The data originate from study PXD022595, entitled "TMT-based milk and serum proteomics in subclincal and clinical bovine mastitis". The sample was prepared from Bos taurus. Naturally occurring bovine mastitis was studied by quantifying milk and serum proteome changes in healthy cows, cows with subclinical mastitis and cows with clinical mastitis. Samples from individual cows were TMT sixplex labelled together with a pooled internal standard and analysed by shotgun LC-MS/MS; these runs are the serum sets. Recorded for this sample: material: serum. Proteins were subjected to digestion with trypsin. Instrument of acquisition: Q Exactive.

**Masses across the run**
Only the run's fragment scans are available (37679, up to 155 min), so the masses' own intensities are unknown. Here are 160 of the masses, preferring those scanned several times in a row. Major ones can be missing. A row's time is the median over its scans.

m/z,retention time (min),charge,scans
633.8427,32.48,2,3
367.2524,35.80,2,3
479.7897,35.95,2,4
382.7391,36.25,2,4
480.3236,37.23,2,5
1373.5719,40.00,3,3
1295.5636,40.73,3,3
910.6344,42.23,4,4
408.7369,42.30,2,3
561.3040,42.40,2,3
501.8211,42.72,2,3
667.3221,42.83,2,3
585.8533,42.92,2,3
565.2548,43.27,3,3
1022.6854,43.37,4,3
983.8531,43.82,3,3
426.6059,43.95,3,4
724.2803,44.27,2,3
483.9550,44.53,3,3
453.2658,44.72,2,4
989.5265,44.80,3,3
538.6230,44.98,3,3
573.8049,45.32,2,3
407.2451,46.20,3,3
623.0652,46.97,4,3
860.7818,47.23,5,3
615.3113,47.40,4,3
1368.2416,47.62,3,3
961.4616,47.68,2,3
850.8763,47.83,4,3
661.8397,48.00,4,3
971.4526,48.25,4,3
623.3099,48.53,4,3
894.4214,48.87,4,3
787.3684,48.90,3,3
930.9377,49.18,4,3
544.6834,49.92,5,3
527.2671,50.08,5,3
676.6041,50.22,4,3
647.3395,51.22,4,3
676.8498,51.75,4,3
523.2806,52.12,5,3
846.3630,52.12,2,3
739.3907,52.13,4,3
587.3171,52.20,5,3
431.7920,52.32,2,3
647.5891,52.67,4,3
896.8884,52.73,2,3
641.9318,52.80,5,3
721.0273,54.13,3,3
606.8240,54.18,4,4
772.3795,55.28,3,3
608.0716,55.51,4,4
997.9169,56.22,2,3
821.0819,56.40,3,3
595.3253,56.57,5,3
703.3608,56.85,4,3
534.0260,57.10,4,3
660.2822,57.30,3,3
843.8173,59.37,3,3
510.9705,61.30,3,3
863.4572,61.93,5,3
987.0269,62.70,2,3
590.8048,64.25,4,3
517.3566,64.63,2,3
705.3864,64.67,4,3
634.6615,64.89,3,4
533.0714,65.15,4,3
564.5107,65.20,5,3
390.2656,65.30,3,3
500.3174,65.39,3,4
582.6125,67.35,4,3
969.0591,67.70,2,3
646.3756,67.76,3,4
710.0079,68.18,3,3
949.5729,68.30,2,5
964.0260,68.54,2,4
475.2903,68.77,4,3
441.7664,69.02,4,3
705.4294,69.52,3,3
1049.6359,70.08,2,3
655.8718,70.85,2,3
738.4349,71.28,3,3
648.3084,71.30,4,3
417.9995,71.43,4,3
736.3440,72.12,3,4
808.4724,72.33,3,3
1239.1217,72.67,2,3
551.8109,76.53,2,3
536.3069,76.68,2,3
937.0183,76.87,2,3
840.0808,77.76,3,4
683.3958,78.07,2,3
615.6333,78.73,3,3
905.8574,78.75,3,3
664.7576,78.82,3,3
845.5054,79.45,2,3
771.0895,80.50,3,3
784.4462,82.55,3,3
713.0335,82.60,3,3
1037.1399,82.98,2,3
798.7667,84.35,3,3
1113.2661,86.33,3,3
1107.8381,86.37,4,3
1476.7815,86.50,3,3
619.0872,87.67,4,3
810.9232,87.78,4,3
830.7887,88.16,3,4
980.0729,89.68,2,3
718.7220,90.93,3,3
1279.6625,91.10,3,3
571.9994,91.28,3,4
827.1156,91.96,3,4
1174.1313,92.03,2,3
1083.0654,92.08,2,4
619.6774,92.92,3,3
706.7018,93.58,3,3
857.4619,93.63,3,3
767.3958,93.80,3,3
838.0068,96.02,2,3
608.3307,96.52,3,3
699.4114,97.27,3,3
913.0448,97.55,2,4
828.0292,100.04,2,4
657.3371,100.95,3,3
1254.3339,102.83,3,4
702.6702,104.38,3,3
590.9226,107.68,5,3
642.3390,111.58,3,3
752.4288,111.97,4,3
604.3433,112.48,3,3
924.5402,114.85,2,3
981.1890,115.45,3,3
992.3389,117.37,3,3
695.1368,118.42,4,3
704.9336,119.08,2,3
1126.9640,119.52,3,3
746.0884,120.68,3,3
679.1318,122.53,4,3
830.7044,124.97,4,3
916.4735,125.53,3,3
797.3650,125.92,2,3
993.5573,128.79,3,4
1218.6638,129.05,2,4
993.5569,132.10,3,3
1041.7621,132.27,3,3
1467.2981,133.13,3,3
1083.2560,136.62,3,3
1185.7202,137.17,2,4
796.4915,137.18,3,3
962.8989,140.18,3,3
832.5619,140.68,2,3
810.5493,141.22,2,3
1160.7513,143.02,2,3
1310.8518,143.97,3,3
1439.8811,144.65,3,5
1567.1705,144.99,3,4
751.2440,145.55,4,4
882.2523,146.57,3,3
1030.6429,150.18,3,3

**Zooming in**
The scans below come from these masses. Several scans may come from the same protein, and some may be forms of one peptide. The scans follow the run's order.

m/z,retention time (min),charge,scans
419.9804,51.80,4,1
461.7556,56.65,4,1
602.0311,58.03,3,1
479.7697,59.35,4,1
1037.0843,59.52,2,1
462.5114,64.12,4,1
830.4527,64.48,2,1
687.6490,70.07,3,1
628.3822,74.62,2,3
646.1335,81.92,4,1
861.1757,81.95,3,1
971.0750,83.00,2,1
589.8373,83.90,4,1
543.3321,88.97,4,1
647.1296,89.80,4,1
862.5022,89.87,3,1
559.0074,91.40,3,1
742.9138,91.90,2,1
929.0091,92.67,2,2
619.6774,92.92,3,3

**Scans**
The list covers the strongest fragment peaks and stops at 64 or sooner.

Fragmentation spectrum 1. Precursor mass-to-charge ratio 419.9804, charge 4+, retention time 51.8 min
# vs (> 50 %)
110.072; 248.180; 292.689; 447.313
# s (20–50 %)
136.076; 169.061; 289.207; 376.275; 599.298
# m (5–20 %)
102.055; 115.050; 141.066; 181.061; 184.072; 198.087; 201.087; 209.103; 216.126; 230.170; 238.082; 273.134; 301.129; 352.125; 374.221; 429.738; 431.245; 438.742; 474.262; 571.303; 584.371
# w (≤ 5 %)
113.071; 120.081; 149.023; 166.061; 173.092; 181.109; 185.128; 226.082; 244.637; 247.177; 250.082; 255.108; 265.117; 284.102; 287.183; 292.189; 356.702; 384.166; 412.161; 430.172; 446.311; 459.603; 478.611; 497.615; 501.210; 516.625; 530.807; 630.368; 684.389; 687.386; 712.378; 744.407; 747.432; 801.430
Proposed sequence: [TMT6plex]-EGGGSLAEYHAK[TMT6plex]
Certainty: 0.99
Lower-ranked matches: none
From: Apolipoprotein A-I (APOA1, P15497)
Matched peaks:
y1	376.275
y2	447.313
y3	584.371
y3++	292.689
y4	747.432
y4++	374.221
y5++	438.742
y6++	474.262
y7++	530.807
b7	801.430
y5-H2O++	429.738
b5-H2O	599.298
b6-H2O	712.378
internal GG	115.050
internal AE-CO	173.092
internal HA-CO	181.109
internal LA	185.128
internal AE	201.087
internal HA	209.103
internal YH-CO	273.134
internal YH	301.129
internal EYH-H2O	412.161
internal EYH	430.172
internal AEYH	501.210
E immonium	102.055
H immonium	110.072
Y immonium	136.076
tag ion	230.170

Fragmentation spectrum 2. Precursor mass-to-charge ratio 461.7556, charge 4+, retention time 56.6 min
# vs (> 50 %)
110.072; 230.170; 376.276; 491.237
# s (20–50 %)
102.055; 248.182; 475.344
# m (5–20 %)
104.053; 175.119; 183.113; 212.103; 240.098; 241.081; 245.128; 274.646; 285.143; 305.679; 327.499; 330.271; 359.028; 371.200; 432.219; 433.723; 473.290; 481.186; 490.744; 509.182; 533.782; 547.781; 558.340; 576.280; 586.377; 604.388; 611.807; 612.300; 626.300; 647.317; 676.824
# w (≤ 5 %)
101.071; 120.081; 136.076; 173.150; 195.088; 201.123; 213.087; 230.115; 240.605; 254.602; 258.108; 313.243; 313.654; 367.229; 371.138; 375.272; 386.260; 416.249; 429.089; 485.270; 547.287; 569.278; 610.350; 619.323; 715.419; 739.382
Proposed sequence: QEMHK[TMT6plex]DLEEVK[TMT6plex]
Certainty: 0.99
Lower-ranked matches: none
From: Apolipoprotein A-I (APOA1, P15497)
Matched peaks:
y1	376.276
y2	475.344
y3	604.388
b2	258.108
b7+++	371.200
y3-H2O	586.377
y4-H2O	715.419
b2-H2O	240.098
b2-NH3	241.081
b3-H2O	371.138
b4-NH3	509.182
b4-H2O++	254.602
b5-NH3++	433.723
b6-H2O++	490.744
b6-NH3++	491.237
b7-H2O++	547.287
b7-NH3++	547.781
b8-H2O++	611.807
b8-NH3++	612.300
b9-NH3++	676.824
a1	101.071
a2	230.115
internal K[TMT6plex]D	473.290
internal HK[TMT6plex]D	610.350
E immonium	102.055
M immonium	104.053
H immonium	110.072
tag ion	230.170

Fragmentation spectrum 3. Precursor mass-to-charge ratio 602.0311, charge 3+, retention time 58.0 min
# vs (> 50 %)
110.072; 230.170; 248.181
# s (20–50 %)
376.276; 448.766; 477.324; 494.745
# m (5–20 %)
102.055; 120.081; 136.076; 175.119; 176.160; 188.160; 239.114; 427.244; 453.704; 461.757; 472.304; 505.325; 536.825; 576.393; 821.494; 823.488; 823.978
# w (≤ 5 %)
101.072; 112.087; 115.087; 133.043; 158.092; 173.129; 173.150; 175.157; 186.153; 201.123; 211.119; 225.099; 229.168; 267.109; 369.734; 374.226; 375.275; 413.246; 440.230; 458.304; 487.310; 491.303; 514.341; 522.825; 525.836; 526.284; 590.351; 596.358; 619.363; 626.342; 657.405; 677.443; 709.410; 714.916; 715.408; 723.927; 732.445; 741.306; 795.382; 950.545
Proposed sequence: [TMT6plex]-QK[TMT6plex]VQ[Deamidated]ELQDK[TMT6plex]
Certainty: 0.55
Lower-ranked matches: [TMT6plex]-Q[Deamidated]K[TMT6plex]VQELQDK[TMT6plex] (0.20)
From: Apolipoprotein A-I (APOA1, P15497), if the peptide is right
Matched peaks for the leading candidate:
y1	376.276
y2	491.303
y3	619.363
y4	732.445
y8++	723.927
b4++	472.304
b5++	536.825
b7++	657.405
b8++	714.916
prec-NH3+++	596.358
Q immonium	101.072
E immonium	102.055
tag ion	230.170

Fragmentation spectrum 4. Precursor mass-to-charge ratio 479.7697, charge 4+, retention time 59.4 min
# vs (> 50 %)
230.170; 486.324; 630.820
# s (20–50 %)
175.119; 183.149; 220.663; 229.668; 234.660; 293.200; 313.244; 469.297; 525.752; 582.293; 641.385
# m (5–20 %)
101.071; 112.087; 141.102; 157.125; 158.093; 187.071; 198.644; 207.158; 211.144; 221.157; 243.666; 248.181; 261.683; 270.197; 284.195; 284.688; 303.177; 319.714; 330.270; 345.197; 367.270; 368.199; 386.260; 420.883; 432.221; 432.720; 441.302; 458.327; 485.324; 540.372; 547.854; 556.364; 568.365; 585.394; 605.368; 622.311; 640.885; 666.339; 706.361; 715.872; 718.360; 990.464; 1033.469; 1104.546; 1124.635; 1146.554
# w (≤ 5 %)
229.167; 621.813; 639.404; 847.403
Proposed sequence: QK[TMT6plex]VAPLGEEFREGAR
Certainty: 0.99
Lower-ranked matches: none
From: Apolipoprotein A-I (APOA1, P15497)
Matched peaks:
y1	175.119
y3	303.177
y4	432.221
y6++	368.199
y7++	432.720
y9++	525.752
y10++	582.293
y11++	630.820
y11+++	420.883
y12++	666.339
y13++	715.872
b2	486.324
b2++	243.666
b3	585.394
b3++	293.200
y1-NH3	158.093
y6-NH3	718.360
y7-NH3	847.403
y9-NH3	1033.469
y10-NH3	1146.554
y11-H2O++	621.813
y11-NH3++	622.311
b2-NH3	469.297
b2-H2O++	234.660
b3-NH3	568.365
b3-H2O++	284.195
b3-NH3++	284.688
b4-NH3	639.404
b4-H2O++	319.714
a1	101.071
a2	458.327
internal PL-CO	183.149
internal GE	187.071
internal PL	211.144
R-NH3 immonium	112.087
tag ion	230.170

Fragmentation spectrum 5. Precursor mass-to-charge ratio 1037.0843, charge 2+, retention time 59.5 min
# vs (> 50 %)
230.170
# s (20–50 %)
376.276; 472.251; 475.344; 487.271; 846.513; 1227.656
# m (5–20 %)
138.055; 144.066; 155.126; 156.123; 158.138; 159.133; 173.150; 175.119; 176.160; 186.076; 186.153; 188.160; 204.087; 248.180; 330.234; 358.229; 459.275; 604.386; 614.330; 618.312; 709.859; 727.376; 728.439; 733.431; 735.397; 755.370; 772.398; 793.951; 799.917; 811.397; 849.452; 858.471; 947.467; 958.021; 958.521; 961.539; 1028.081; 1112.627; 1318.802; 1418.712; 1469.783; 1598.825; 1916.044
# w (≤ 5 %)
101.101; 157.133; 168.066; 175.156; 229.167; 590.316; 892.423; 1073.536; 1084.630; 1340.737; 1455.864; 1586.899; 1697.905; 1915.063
Against scan 2, this peptide measures about 229.16 Da heavier. Recurring here: scan 2's y1, y2 and y3. Shifted by that mass: that scan's b2 to 487.271.
Proposed sequence: [TMT6plex]-QEMHK[TMT6plex]DLEEVK[TMT6plex]
Certainty: 0.99
Lower-ranked matches: none
From: Apolipoprotein A-I (APOA1, P15497)
Matched peaks:
y1	376.276
y2	475.344
y3	604.386
y4	733.431
y5	846.513
y6	961.539
y7	1318.802
y8	1455.864
y8++	728.439
y9	1586.899
y9++	793.951
y10++	858.471
b1	358.229
b2	487.271
b3	618.312
b4	755.370
b5	1112.627
b6	1227.656
b6++	614.330
b7	1340.737
b8	1469.783
b8++	735.397
b9	1598.825
b9++	799.917
b10	1697.905
b10++	849.452
a1	330.234
a2	459.275
a3	590.316
a4	727.376
a5	1084.630
prec-H2O++	1028.081
tag ion	230.170

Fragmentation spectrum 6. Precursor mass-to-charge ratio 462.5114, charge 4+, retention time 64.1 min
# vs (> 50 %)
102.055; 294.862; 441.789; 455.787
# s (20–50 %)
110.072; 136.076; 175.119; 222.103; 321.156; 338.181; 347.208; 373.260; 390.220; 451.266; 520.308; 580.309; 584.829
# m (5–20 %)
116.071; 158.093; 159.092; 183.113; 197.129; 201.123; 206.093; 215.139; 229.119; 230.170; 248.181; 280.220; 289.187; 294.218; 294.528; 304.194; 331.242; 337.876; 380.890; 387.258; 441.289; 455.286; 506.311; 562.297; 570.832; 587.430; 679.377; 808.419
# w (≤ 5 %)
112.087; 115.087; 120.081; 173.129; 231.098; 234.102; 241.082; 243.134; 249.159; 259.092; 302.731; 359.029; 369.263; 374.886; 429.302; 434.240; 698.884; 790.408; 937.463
Proposed sequence: [TMT6plex]-K[TMT6plex]WHEEVEIYR
Certainty: 0.99
Lower-ranked matches: none
From: Apolipoprotein A-I (APOA1, P15497)
Matched peaks:
y1	175.119
y2	338.181
y3	451.266
y4	580.309
y5	679.377
y6	808.419
y7	937.463
b1	587.430
b1++	294.218
b2++	387.258
b3++	455.787
b3+++	304.194
b4++	520.308
b4+++	347.208
b5++	584.829
b5+++	390.220
b7++	698.884
y1-NH3	158.093
y2-NH3	321.156
y3-NH3	434.240
y4-H2O	562.297
y6-H2O	790.408
internal EV-CO	201.123
internal EI-CO	215.139
internal EV	229.119
internal EE-CO	231.098
internal EE-H2O	241.082
internal EI	243.134
internal EE	259.092
E immonium	102.055
H immonium	110.072
R-NH3 immonium	112.087
Y immonium	136.076
W immonium	159.092
tag ion	230.170

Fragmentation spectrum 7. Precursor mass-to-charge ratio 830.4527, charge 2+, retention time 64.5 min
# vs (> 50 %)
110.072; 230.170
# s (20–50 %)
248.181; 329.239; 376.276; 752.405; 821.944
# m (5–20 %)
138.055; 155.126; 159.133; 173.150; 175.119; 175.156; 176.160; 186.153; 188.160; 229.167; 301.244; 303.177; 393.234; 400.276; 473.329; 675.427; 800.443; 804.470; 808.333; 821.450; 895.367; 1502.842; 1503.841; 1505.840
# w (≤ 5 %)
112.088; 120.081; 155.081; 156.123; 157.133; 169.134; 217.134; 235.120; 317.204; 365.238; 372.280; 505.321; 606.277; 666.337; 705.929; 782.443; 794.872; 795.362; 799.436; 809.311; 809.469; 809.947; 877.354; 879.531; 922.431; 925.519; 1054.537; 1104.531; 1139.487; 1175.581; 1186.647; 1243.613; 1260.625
Compared with scan 4, this peptide measures about 256.16 Da lighter. Recurring here: that scan's y1, y3 and y12++. Moved by the same mass: that scan's b3 to 329.239 (b1 here).
Proposed sequence: [TMT6plex]-VAPLGEEFREGAR
Certainty: 0.90
Lower-ranked matches: none
From: Apolipoprotein A-I (APOA1, P15497)
Matched peaks:
y1	175.119
y3	303.177
y11	1260.625
y12++	666.337
b1	329.239
b2	400.276
b7	925.519
y11-NH3	1243.613
a1	301.244
a2	372.280
prec-H2O++	821.450
prec-NH3++	821.944
R-NH3 immonium	112.088
F immonium	120.081
tag ion	230.170

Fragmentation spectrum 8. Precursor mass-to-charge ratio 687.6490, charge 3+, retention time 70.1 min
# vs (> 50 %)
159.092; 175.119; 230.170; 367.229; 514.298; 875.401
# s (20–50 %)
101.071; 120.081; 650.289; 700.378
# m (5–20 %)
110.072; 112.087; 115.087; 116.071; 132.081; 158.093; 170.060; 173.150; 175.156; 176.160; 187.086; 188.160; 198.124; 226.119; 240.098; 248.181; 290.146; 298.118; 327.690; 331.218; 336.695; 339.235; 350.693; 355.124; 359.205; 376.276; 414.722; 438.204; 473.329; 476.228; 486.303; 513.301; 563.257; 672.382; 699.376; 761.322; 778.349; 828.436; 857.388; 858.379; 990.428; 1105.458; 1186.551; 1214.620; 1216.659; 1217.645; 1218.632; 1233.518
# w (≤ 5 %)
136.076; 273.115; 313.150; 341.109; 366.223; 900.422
Proposed sequence: [TMT6plex]-HFWQQDDPQSSWDR
Certainty: 0.90
Lower-ranked matches: none
From: Apolipoprotein A-I (APOA1, P15497)
Matched peaks:
y1	175.119
y2	290.146
y3	476.228
y4	563.257
y5	650.289
y6	778.349
y7	875.401
y7++	438.204
y8	990.428
y9	1105.458
y10	1233.518
b1	367.229
b2	514.298
b3	700.378
b3++	350.693
b4	828.436
b4++	414.722
b7	1186.551
y1-NH3	158.093
y6-NH3	761.322
y7-H2O	857.388
y7-NH3	858.379
a1	339.235
a2	486.303
a3	672.382
internal PQ-CO	198.124
internal PQ	226.119
internal PQS	313.150
Q immonium	101.071
H immonium	110.072
R-NH3 immonium	112.087
F immonium	120.081
W immonium	159.092
tag ion	230.170

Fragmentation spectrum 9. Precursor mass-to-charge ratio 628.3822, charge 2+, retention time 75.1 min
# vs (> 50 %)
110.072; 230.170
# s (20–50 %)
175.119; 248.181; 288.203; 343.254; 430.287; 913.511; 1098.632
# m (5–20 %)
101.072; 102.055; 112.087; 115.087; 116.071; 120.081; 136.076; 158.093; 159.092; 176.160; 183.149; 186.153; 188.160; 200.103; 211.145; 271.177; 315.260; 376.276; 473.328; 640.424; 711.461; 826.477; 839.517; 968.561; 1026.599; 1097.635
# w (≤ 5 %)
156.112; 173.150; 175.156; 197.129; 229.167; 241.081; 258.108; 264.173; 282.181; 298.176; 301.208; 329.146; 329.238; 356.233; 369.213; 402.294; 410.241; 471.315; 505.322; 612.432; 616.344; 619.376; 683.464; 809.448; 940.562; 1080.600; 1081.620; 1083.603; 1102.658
Proposed sequence: [TMT6plex]-LSPLAQELR
Certainty: 0.99
Lower-ranked matches: none
From: Apolipoprotein A-I (APOA1, P15497)
Matched peaks:
y1	175.119
y2	288.203
y5	616.344
y7	826.477
y8	913.511
b1	343.254
b2	430.287
b4	640.424
b5	711.461
b6	839.517
b7	968.561
y1-NH3	158.093
y2-NH3	271.177
y7-NH3	809.448
a1	315.260
a2	402.294
a4	612.432
a5	683.464
a7	940.562
prec-H2O++	619.376
internal PLA	282.181
internal SPL	298.176
internal AQE	329.146
internal SPLA	369.213
internal PLAQ	410.241
Q immonium	101.072
E immonium	102.055
R-NH3 immonium	112.087
tag ion	230.170

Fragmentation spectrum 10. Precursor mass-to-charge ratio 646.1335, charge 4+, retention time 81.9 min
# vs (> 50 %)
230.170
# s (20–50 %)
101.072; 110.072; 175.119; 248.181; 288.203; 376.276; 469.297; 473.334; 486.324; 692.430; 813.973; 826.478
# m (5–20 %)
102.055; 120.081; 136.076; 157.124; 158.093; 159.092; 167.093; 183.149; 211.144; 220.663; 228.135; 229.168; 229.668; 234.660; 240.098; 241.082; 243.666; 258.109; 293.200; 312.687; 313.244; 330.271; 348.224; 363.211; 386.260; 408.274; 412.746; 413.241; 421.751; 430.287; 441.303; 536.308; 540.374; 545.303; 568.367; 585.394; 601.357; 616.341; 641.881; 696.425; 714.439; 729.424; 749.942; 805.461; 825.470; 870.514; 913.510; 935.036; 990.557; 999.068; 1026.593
Against scan 9, this peptide measures about 1325.76 Da heavier. Shared peaks include that scan's y1, y2, y5, y7 and y8.
Proposed sequence: QK[TMT6plex]VQELQDK[TMT6plex]LSPLAQELR
Certainty: 0.99
Lower-ranked matches: none
From: Apolipoprotein A-I (APOA1, P15497)
Matched peaks:
y1	175.119
y2	288.203
y4	545.303
y5	616.341
y6	729.424
y7	826.478
y8	913.510
y9	1026.593
y10++	692.430
y11++	749.942
y12++	813.973
y13++	870.514
y14++	935.036
y15++	999.068
b2	486.324
b2++	243.666
b3	585.394
b3++	293.200
b5++	421.751
y1-NH3	158.093
y12-NH3++	805.461
y15-NH3++	990.557
b2-NH3	469.297
b2-H2O++	234.660
b3-NH3	568.367
b4-NH3	696.425
b4-H2O++	348.224
b5-NH3	825.470
b5-H2O++	412.746
b5-NH3++	413.241
a1	101.072
prec-NH3++++	641.881
internal PL-CO	183.149
internal PL	211.144
internal VQ	228.135
internal QE-H2O	240.098
internal QE	258.109
internal K[TMT6plex]VQE	714.439
E immonium	102.055
tag ion	230.170

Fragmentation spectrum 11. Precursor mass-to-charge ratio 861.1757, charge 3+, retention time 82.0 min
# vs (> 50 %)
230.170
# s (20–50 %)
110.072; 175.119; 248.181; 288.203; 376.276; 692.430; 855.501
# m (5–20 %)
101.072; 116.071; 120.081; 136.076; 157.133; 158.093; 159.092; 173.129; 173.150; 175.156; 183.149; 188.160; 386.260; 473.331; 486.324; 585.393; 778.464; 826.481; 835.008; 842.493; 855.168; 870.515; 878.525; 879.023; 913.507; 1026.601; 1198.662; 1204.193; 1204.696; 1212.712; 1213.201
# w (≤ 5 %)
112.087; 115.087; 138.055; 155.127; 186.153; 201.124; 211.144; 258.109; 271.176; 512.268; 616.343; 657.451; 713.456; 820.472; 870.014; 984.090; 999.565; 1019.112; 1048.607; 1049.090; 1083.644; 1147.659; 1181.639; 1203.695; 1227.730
Same neutral mass as scan 10, at another charge and at about the same time. Recurring here: that scan's y1, y2, y5, y7, y8, y9, y10++ and y13++.
Proposed sequence: QK[TMT6plex]VQELQDK[TMT6plex]LSPLAQELR
Certainty: 0.99
Lower-ranked matches: none
From: Apolipoprotein A-I (APOA1, P15497)
Matched peaks:
y1	175.119
y2	288.203
y5	616.343
y7	826.481
y8	913.507
y9	1026.601
y10++	692.430
y13++	870.515
y16++	1048.607
b2	486.324
b3	585.393
b4	713.456
b5	842.493
b7	1083.644
b8	1198.662
b9++	778.464
b10++	835.008
b11++	878.525
b14++	1019.112
b16++	1147.659
b17++	1204.193
y1-NH3	158.093
y2-NH3	271.176
b8-NH3	1181.639
b11-NH3++	870.014
a1	101.072
prec-H2O+++	855.168
prec-NH3+++	855.501
internal LS-CO	173.129
internal PL-CO	183.149
internal LS	201.124
internal PL	211.144
internal QE	258.109
R-NH3 immonium	112.087
tag ion	230.170
b11++ M+1	879.023
b17++ M+1	1204.696

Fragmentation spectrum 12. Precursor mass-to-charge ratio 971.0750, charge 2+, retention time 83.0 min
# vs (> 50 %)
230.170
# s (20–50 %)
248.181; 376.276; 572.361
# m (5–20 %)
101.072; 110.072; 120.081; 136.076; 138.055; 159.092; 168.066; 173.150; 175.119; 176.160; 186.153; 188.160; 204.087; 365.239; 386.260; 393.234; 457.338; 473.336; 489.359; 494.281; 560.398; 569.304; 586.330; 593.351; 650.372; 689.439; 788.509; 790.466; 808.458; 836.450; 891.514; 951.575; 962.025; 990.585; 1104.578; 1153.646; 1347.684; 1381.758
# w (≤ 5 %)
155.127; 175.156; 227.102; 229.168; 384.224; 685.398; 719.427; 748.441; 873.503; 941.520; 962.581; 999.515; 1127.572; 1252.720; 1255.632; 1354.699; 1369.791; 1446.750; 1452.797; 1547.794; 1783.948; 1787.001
Proposed sequence: VK[TMT6plex]DFATVYVEAIK[TMT6plex]
Certainty: 0.99
Lower-ranked matches: none
From: Apolipoprotein A-I (APOA1, P15497)
Matched peaks:
y1	376.276
y2	489.359
y3	560.398
y4	689.439
y5	788.509
y6	951.575
y10	1369.791
y10++	685.398
b2	457.338
b3	572.361
b4	719.427
b5	790.466
b6	891.514
b7	990.585
b8	1153.646
b9	1252.720
b10	1381.758
b11	1452.797
b6-H2O	873.503
F immonium	120.081
Y immonium	136.076
tag ion	230.170

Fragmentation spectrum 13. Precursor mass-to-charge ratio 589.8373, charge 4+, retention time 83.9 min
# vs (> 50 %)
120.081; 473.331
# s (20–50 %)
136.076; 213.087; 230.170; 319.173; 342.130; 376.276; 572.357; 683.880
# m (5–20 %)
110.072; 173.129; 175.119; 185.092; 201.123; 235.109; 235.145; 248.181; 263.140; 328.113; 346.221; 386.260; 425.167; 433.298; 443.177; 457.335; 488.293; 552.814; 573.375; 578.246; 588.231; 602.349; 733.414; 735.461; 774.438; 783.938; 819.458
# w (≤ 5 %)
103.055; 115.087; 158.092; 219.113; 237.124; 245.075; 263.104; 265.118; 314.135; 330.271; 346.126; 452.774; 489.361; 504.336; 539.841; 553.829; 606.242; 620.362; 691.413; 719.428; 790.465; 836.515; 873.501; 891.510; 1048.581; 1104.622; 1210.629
Against scan 12, this peptide measures about 415.18 Da heavier. Shared peaks include scan 12's b2, b3, b4, b5 and b6. Shifted by that mass: that scan's y4 to 1104.622 (y8 here).
Proposed sequence: VK[TMT6plex]DFATVYVEAIK[TMT6plex]DSGR
Certainty: 0.99
Lower-ranked matches: none
From: Apolipoprotein A-I (APOA1, P15497)
Matched peaks:
y1	175.119
y3	319.173
y6++	452.774
y7++	488.293
y8	1104.622
y8++	552.814
y9++	602.349
y10++	683.880
y11++	733.414
y12++	783.938
y13++	819.458
b2	457.335
b3	572.357
b4	719.428
b5	790.465
b6	891.510
y1-NH3	158.092
y5-NH3	774.438
b6-H2O	873.501
internal K[TMT6plex]DF	620.362
F immonium	120.081
Y immonium	136.076
tag ion	230.170

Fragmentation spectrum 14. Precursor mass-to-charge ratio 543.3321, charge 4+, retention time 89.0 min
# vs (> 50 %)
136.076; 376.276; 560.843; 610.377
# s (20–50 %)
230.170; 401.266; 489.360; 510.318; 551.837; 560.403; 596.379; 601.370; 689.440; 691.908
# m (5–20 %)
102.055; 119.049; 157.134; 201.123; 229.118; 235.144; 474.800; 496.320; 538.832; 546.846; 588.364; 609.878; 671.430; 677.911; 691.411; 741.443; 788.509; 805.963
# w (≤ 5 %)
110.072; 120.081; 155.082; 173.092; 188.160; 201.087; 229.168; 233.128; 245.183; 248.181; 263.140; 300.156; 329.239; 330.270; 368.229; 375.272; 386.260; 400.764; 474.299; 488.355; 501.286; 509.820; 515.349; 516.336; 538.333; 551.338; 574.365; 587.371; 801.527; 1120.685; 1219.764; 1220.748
Against scan 12, this peptide measures about 229.16 Da heavier. Recurring here: scan 12's y1, y2, y3, y4 and y5. Shifted by that mass: scan 12's b3 to 801.527, b6 to 1120.685.
Proposed sequence: [TMT6plex]-VK[TMT6plex]DFATVYVEAIK[TMT6plex]
Certainty: 0.99
Lower-ranked matches: none
From: Apolipoprotein A-I (APOA1, P15497)
Matched peaks:
y1	376.276
y2	489.360
y2++	245.183
y3	560.403
y4	689.440
y5	788.509
b1	329.239
b3	801.527
b3++	401.266
b4++	474.800
b5++	510.318
b6	1120.685
b6++	560.843
b7++	610.377
b8++	691.908
b9++	741.443
b10++	805.963
y4-H2O	671.430
b6-H2O++	551.837
b7-H2O++	601.370
prec-H2O++++	538.832
internal AT-H2O	155.082
internal AT	173.092
internal EA	201.087
internal TV	201.123
internal VE	229.118
internal VY-CO	235.144
internal VY	263.140
internal VEA	300.156
E immonium	102.055
F immonium	120.081
Y immonium	136.076
tag ion	230.170

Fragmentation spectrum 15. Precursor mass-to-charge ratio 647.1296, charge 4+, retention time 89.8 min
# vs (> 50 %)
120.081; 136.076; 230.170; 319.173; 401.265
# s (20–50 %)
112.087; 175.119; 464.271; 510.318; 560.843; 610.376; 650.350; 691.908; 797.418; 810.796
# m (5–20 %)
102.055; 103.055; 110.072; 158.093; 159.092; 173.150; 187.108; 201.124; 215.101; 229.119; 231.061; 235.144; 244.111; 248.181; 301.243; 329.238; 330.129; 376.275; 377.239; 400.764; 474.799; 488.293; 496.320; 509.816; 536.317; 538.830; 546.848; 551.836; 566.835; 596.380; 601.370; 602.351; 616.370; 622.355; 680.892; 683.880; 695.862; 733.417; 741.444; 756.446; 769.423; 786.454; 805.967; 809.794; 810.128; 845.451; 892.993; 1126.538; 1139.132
Relative to scan 13, this peptide measures about 229.17 Da heavier. The peaks in common include scan 13's y1, y3, y7++, y9++, y10++ and y11++.
Proposed sequence: [TMT6plex]-VK[TMT6plex]DFATVYVEAIK[TMT6plex]DSGR
Certainty: 0.99
Lower-ranked matches: none
From: Apolipoprotein A-I (APOA1, P15497)
Matched peaks:
y1	175.119
y3	319.173
y7++	488.293
y9++	602.351
y10++	683.880
y11++	733.417
y14++	892.993
b1	329.238
b3++	401.265
b4++	474.799
b5++	510.318
b6++	560.843
b7++	610.376
b8++	691.908
b9++	741.444
b10++	805.967
b14+++	756.446
y1-NH3	158.093
b6-H2O++	551.836
b7-H2O++	601.370
a1	301.243
internal TV	201.124
internal VE	229.119
E immonium	102.055
R-NH3 immonium	112.087
F immonium	120.081
Y immonium	136.076
tag ion	230.170

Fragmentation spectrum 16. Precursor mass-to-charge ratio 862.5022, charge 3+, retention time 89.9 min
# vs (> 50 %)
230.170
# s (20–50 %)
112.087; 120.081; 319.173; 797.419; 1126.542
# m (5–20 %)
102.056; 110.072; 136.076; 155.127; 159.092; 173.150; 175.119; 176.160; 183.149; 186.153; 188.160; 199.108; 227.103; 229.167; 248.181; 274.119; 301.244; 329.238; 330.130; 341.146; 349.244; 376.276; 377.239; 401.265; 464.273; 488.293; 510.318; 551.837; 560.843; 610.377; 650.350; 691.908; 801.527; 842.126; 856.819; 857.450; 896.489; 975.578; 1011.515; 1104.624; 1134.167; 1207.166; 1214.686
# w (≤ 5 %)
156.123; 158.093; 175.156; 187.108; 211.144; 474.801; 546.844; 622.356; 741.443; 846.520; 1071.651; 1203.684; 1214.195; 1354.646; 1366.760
The same neutral mass as scan 15, in a different charge state and at about the same time. Recurring here: scan 15's b5++, b6++, b7++, b8++, b9++, y1, y3 and y7++.
Proposed sequence: [TMT6plex]-VK[TMT6plex]DFATVYVEAIK[TMT6plex]DSGR
Certainty: 0.99
Lower-ranked matches: none
From: Apolipoprotein A-I (APOA1, P15497)
Matched peaks:
y1	175.119
y3	319.173
y7	975.578
y7++	488.293
y8	1104.624
y9	1203.684
y10	1366.760
b1	329.238
b3	801.527
b3++	401.265
b4++	474.801
b5++	510.318
b6++	560.843
b7++	610.377
b8++	691.908
b9++	741.443
b14++	1134.167
y1-NH3	158.093
b6-H2O++	551.837
a1	301.244
prec-NH3+++	856.819
E immonium	102.056
R-NH3 immonium	112.087
F immonium	120.081
Y immonium	136.076
tag ion	230.170

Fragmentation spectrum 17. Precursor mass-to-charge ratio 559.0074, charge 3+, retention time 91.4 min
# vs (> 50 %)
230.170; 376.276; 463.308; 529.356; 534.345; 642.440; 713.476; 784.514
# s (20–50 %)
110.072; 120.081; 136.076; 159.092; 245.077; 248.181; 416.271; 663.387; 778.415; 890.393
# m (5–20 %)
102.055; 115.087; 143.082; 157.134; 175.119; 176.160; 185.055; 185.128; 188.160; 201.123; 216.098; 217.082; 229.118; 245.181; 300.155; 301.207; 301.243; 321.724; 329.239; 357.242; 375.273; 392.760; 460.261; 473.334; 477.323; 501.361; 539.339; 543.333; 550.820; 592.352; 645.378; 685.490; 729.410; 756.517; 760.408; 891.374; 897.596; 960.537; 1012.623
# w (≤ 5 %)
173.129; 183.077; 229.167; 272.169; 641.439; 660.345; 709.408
Proposed sequence: [TMT6plex]-VSILAAIDEASK[TMT6plex]
Certainty: 0.99
Lower-ranked matches: none
From: Apolipoprotein A-I (APOA1, P15497)
Matched peaks:
y1	376.276
y2	463.308
y3	534.345
y4	663.387
y5	778.415
b1	329.239
b2	416.271
b3	529.356
b4	642.440
b5	713.476
b6	784.514
b7	897.596
b8	1012.623
y4-H2O	645.378
y5-H2O	760.408
a1	301.243
a3	501.361
a6	756.517
internal AA-CO	115.087
internal AA	143.082
internal LA-CO	157.134
internal SI-CO	173.129
internal LA	185.128
internal SI	201.123
internal DE-CO	217.082
internal ID	229.118
internal DE	245.077
internal AID	300.155
E immonium	102.055
tag ion	230.170

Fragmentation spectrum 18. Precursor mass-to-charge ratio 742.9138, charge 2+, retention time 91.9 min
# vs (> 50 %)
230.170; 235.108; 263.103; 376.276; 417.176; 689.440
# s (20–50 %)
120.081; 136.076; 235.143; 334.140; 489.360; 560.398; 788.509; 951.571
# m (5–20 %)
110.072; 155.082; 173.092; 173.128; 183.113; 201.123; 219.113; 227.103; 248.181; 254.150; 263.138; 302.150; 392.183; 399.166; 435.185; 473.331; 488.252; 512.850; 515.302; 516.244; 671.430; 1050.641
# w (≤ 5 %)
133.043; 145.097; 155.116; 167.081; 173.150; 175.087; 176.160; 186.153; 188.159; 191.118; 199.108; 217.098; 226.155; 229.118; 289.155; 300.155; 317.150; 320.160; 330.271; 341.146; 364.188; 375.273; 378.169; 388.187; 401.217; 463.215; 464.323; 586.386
Relative to scan 12, this peptide measures about 456.32 Da lighter. The peaks in common include that scan's y1, y2, y3, y4, y5 and y6. Moved by the same mass: scan 12's b4 to 263.103 (b2 here), b5 to 334.140 (b3 here), b6 to 435.185 (b4 here).
Proposed sequence: DFATVYVEAIK[TMT6plex]
Certainty: 0.99
Lower-ranked matches: none
From: Apolipoprotein A-I (APOA1, P15497)
Matched peaks:
y1	376.276
y2	489.360
y3	560.398
y4	689.440
y5	788.509
y6	951.571
y7	1050.641
b2	263.103
b3	334.140
b4	435.185
y4-H2O	671.430
b4-H2O	417.176
b5-H2O	516.244
a2	235.108
internal AT-CO	145.097
internal AT-H2O	155.082
internal AT	173.092
internal TV-CO	173.128
internal TV-H2O	183.113
internal FA-CO	191.118
internal TV	201.123
internal FA	219.113
internal VE	229.118
internal VY-CO	235.143
internal VY	263.138
internal VEA	300.155
internal FAT-H2O	302.150
internal FAT	320.160
internal TVY	364.188
internal YVE	392.183
internal YVEA	463.215
F immonium	120.081
Y immonium	136.076
tag ion	230.170

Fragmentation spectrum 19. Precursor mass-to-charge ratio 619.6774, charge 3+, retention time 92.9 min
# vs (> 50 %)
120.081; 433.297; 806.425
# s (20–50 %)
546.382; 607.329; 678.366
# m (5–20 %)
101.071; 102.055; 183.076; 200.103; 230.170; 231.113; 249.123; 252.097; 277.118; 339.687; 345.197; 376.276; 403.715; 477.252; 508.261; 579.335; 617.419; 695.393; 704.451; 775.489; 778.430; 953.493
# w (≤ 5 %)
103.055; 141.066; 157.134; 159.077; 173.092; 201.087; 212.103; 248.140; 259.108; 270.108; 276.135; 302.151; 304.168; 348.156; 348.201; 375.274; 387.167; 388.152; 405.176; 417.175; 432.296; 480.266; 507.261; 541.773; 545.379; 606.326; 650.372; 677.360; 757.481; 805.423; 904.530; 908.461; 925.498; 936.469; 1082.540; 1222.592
Proposed sequence: [TMT6plex]-DYVAQFEASALGK[TMT6plex]
Certainty: 0.99
Lower-ranked matches: none
From: Apolipoprotein A-I (APOA1, P15497)
Matched peaks:
y1	376.276
y2	433.297
y3	546.382
y4	617.419
y5	704.451
y6	775.489
y7	904.530
b1	345.197
b2	508.261
b3	607.329
b4	678.366
b5	806.425
b6	953.493
b7	1082.540
y6-H2O	757.481
b6-NH3	936.469
b9-H2O	1222.592
a2	480.266
a3	579.335
a4	650.372
a5	778.430
a6	925.498
internal AS-H2O	141.066
internal AS	159.077
internal EA-CO	173.092
internal EA-H2O	183.076
internal AQ	200.103
internal EA	201.087
internal QF-CO	248.140
internal FE-CO	249.123
internal FE-H2O	259.108
internal QF	276.135
internal FE	277.118
internal FEA	348.156
internal QFE-H2O	387.167
internal QFE	405.176
Q immonium	101.071
E immonium	102.055
F immonium	120.081
tag ion	230.170

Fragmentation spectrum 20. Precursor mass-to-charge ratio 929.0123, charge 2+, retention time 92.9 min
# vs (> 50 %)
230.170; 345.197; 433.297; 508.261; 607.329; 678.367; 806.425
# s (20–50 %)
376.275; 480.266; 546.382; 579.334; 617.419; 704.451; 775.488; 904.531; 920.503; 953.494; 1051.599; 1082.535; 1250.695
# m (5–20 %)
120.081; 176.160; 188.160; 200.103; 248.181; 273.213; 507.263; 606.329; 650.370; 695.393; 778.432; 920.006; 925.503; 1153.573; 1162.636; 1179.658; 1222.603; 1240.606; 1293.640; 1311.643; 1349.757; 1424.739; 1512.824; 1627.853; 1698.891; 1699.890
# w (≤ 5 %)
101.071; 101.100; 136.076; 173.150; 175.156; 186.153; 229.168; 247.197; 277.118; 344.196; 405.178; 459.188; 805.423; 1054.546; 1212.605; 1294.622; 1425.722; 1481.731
The same neutral mass as scan 19, at another charge and at about the same time. The peaks in common include scan 19's b7, y1, y2, y3, y4, y5, y6 and y7.
Proposed sequence: [TMT6plex]-DYVAQFEASALGK[TMT6plex]
Certainty: 0.99
Lower-ranked matches: none
From: Apolipoprotein A-I (APOA1, P15497)
Matched peaks:
y1	376.275
y2	433.297
y3	546.382
y4	617.419
y5	704.451
y6	775.488
y7	904.531
y8	1051.599
y9	1179.658
y10	1250.695
y11	1349.757
y12	1512.824
b1	345.197
b2	508.261
b3	607.329
b4	678.367
b5	806.425
b6	953.494
b7	1082.535
b8	1153.573
b9	1240.606
b10	1311.643
b11	1424.739
y9-NH3	1162.636
b9-H2O	1222.603
b10-H2O	1293.640
b10-NH3	1294.622
a2	480.266
a3	579.334
a4	650.370
a5	778.432
a6	925.503
a7	1054.546
a9	1212.605
prec-H2O++	920.006
prec-NH3++	920.503
internal AQ	200.103
internal FE	277.118
internal QFE	405.178
Q immonium	101.071
F immonium	120.081
Y immonium	136.076
tag ion	230.170

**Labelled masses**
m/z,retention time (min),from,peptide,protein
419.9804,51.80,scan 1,[TMT6plex]-EGGGSLAEYHAK[TMT6plex],APOA1
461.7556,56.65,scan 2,QEMHK[TMT6plex]DLEEVK[TMT6plex],APOA1
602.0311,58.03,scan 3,[TMT6plex]-QK[TMT6plex]VQ[Deamidated]ELQDK[TMT6plex] (uncertain),"APOA1, if the peptide is right"
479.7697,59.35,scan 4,QK[TMT6plex]VAPLGEEFREGAR,APOA1
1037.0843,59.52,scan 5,[TMT6plex]-QEMHK[TMT6plex]DLEEVK[TMT6plex],APOA1
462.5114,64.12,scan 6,[TMT6plex]-K[TMT6plex]WHEEVEIYR,APOA1
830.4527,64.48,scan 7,[TMT6plex]-VAPLGEEFREGAR,APOA1
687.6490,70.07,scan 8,[TMT6plex]-HFWQQDDPQSSWDR,APOA1
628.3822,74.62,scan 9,[TMT6plex]-LSPLAQELR,APOA1
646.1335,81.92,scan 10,QK[TMT6plex]VQELQDK[TMT6plex]LSPLAQELR,APOA1
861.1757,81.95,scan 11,QK[TMT6plex]VQELQDK[TMT6plex]LSPLAQELR,APOA1
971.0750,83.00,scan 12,VK[TMT6plex]DFATVYVEAIK[TMT6plex],APOA1
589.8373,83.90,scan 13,VK[TMT6plex]DFATVYVEAIK[TMT6plex]DSGR,APOA1
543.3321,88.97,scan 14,[TMT6plex]-VK[TMT6plex]DFATVYVEAIK[TMT6plex],APOA1
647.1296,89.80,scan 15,[TMT6plex]-VK[TMT6plex]DFATVYVEAIK[TMT6plex]DSGR,APOA1
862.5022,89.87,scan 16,[TMT6plex]-VK[TMT6plex]DFATVYVEAIK[TMT6plex]DSGR,APOA1
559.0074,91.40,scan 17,[TMT6plex]-VSILAAIDEASK[TMT6plex],APOA1
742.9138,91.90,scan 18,DFATVYVEAIK[TMT6plex],APOA1
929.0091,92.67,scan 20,[TMT6plex]-DYVAQFEASALGK[TMT6plex],APOA1
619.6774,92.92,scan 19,[TMT6plex]-DYVAQFEASALGK[TMT6plex],APOA1

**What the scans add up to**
- Scans 1, 2, 4, 5, 6, 7, 8, 9, 10, 11, 12, 13, 14, 15, 16, 17, 18, 19 and 20: 13 peptides of Apolipoprotein A-I (APOA1, P15497). These scans cover residues 20-63, 107-117, 130-172, 206-217 and 249-260 of its 265 residues. Scan 3 may belong here too.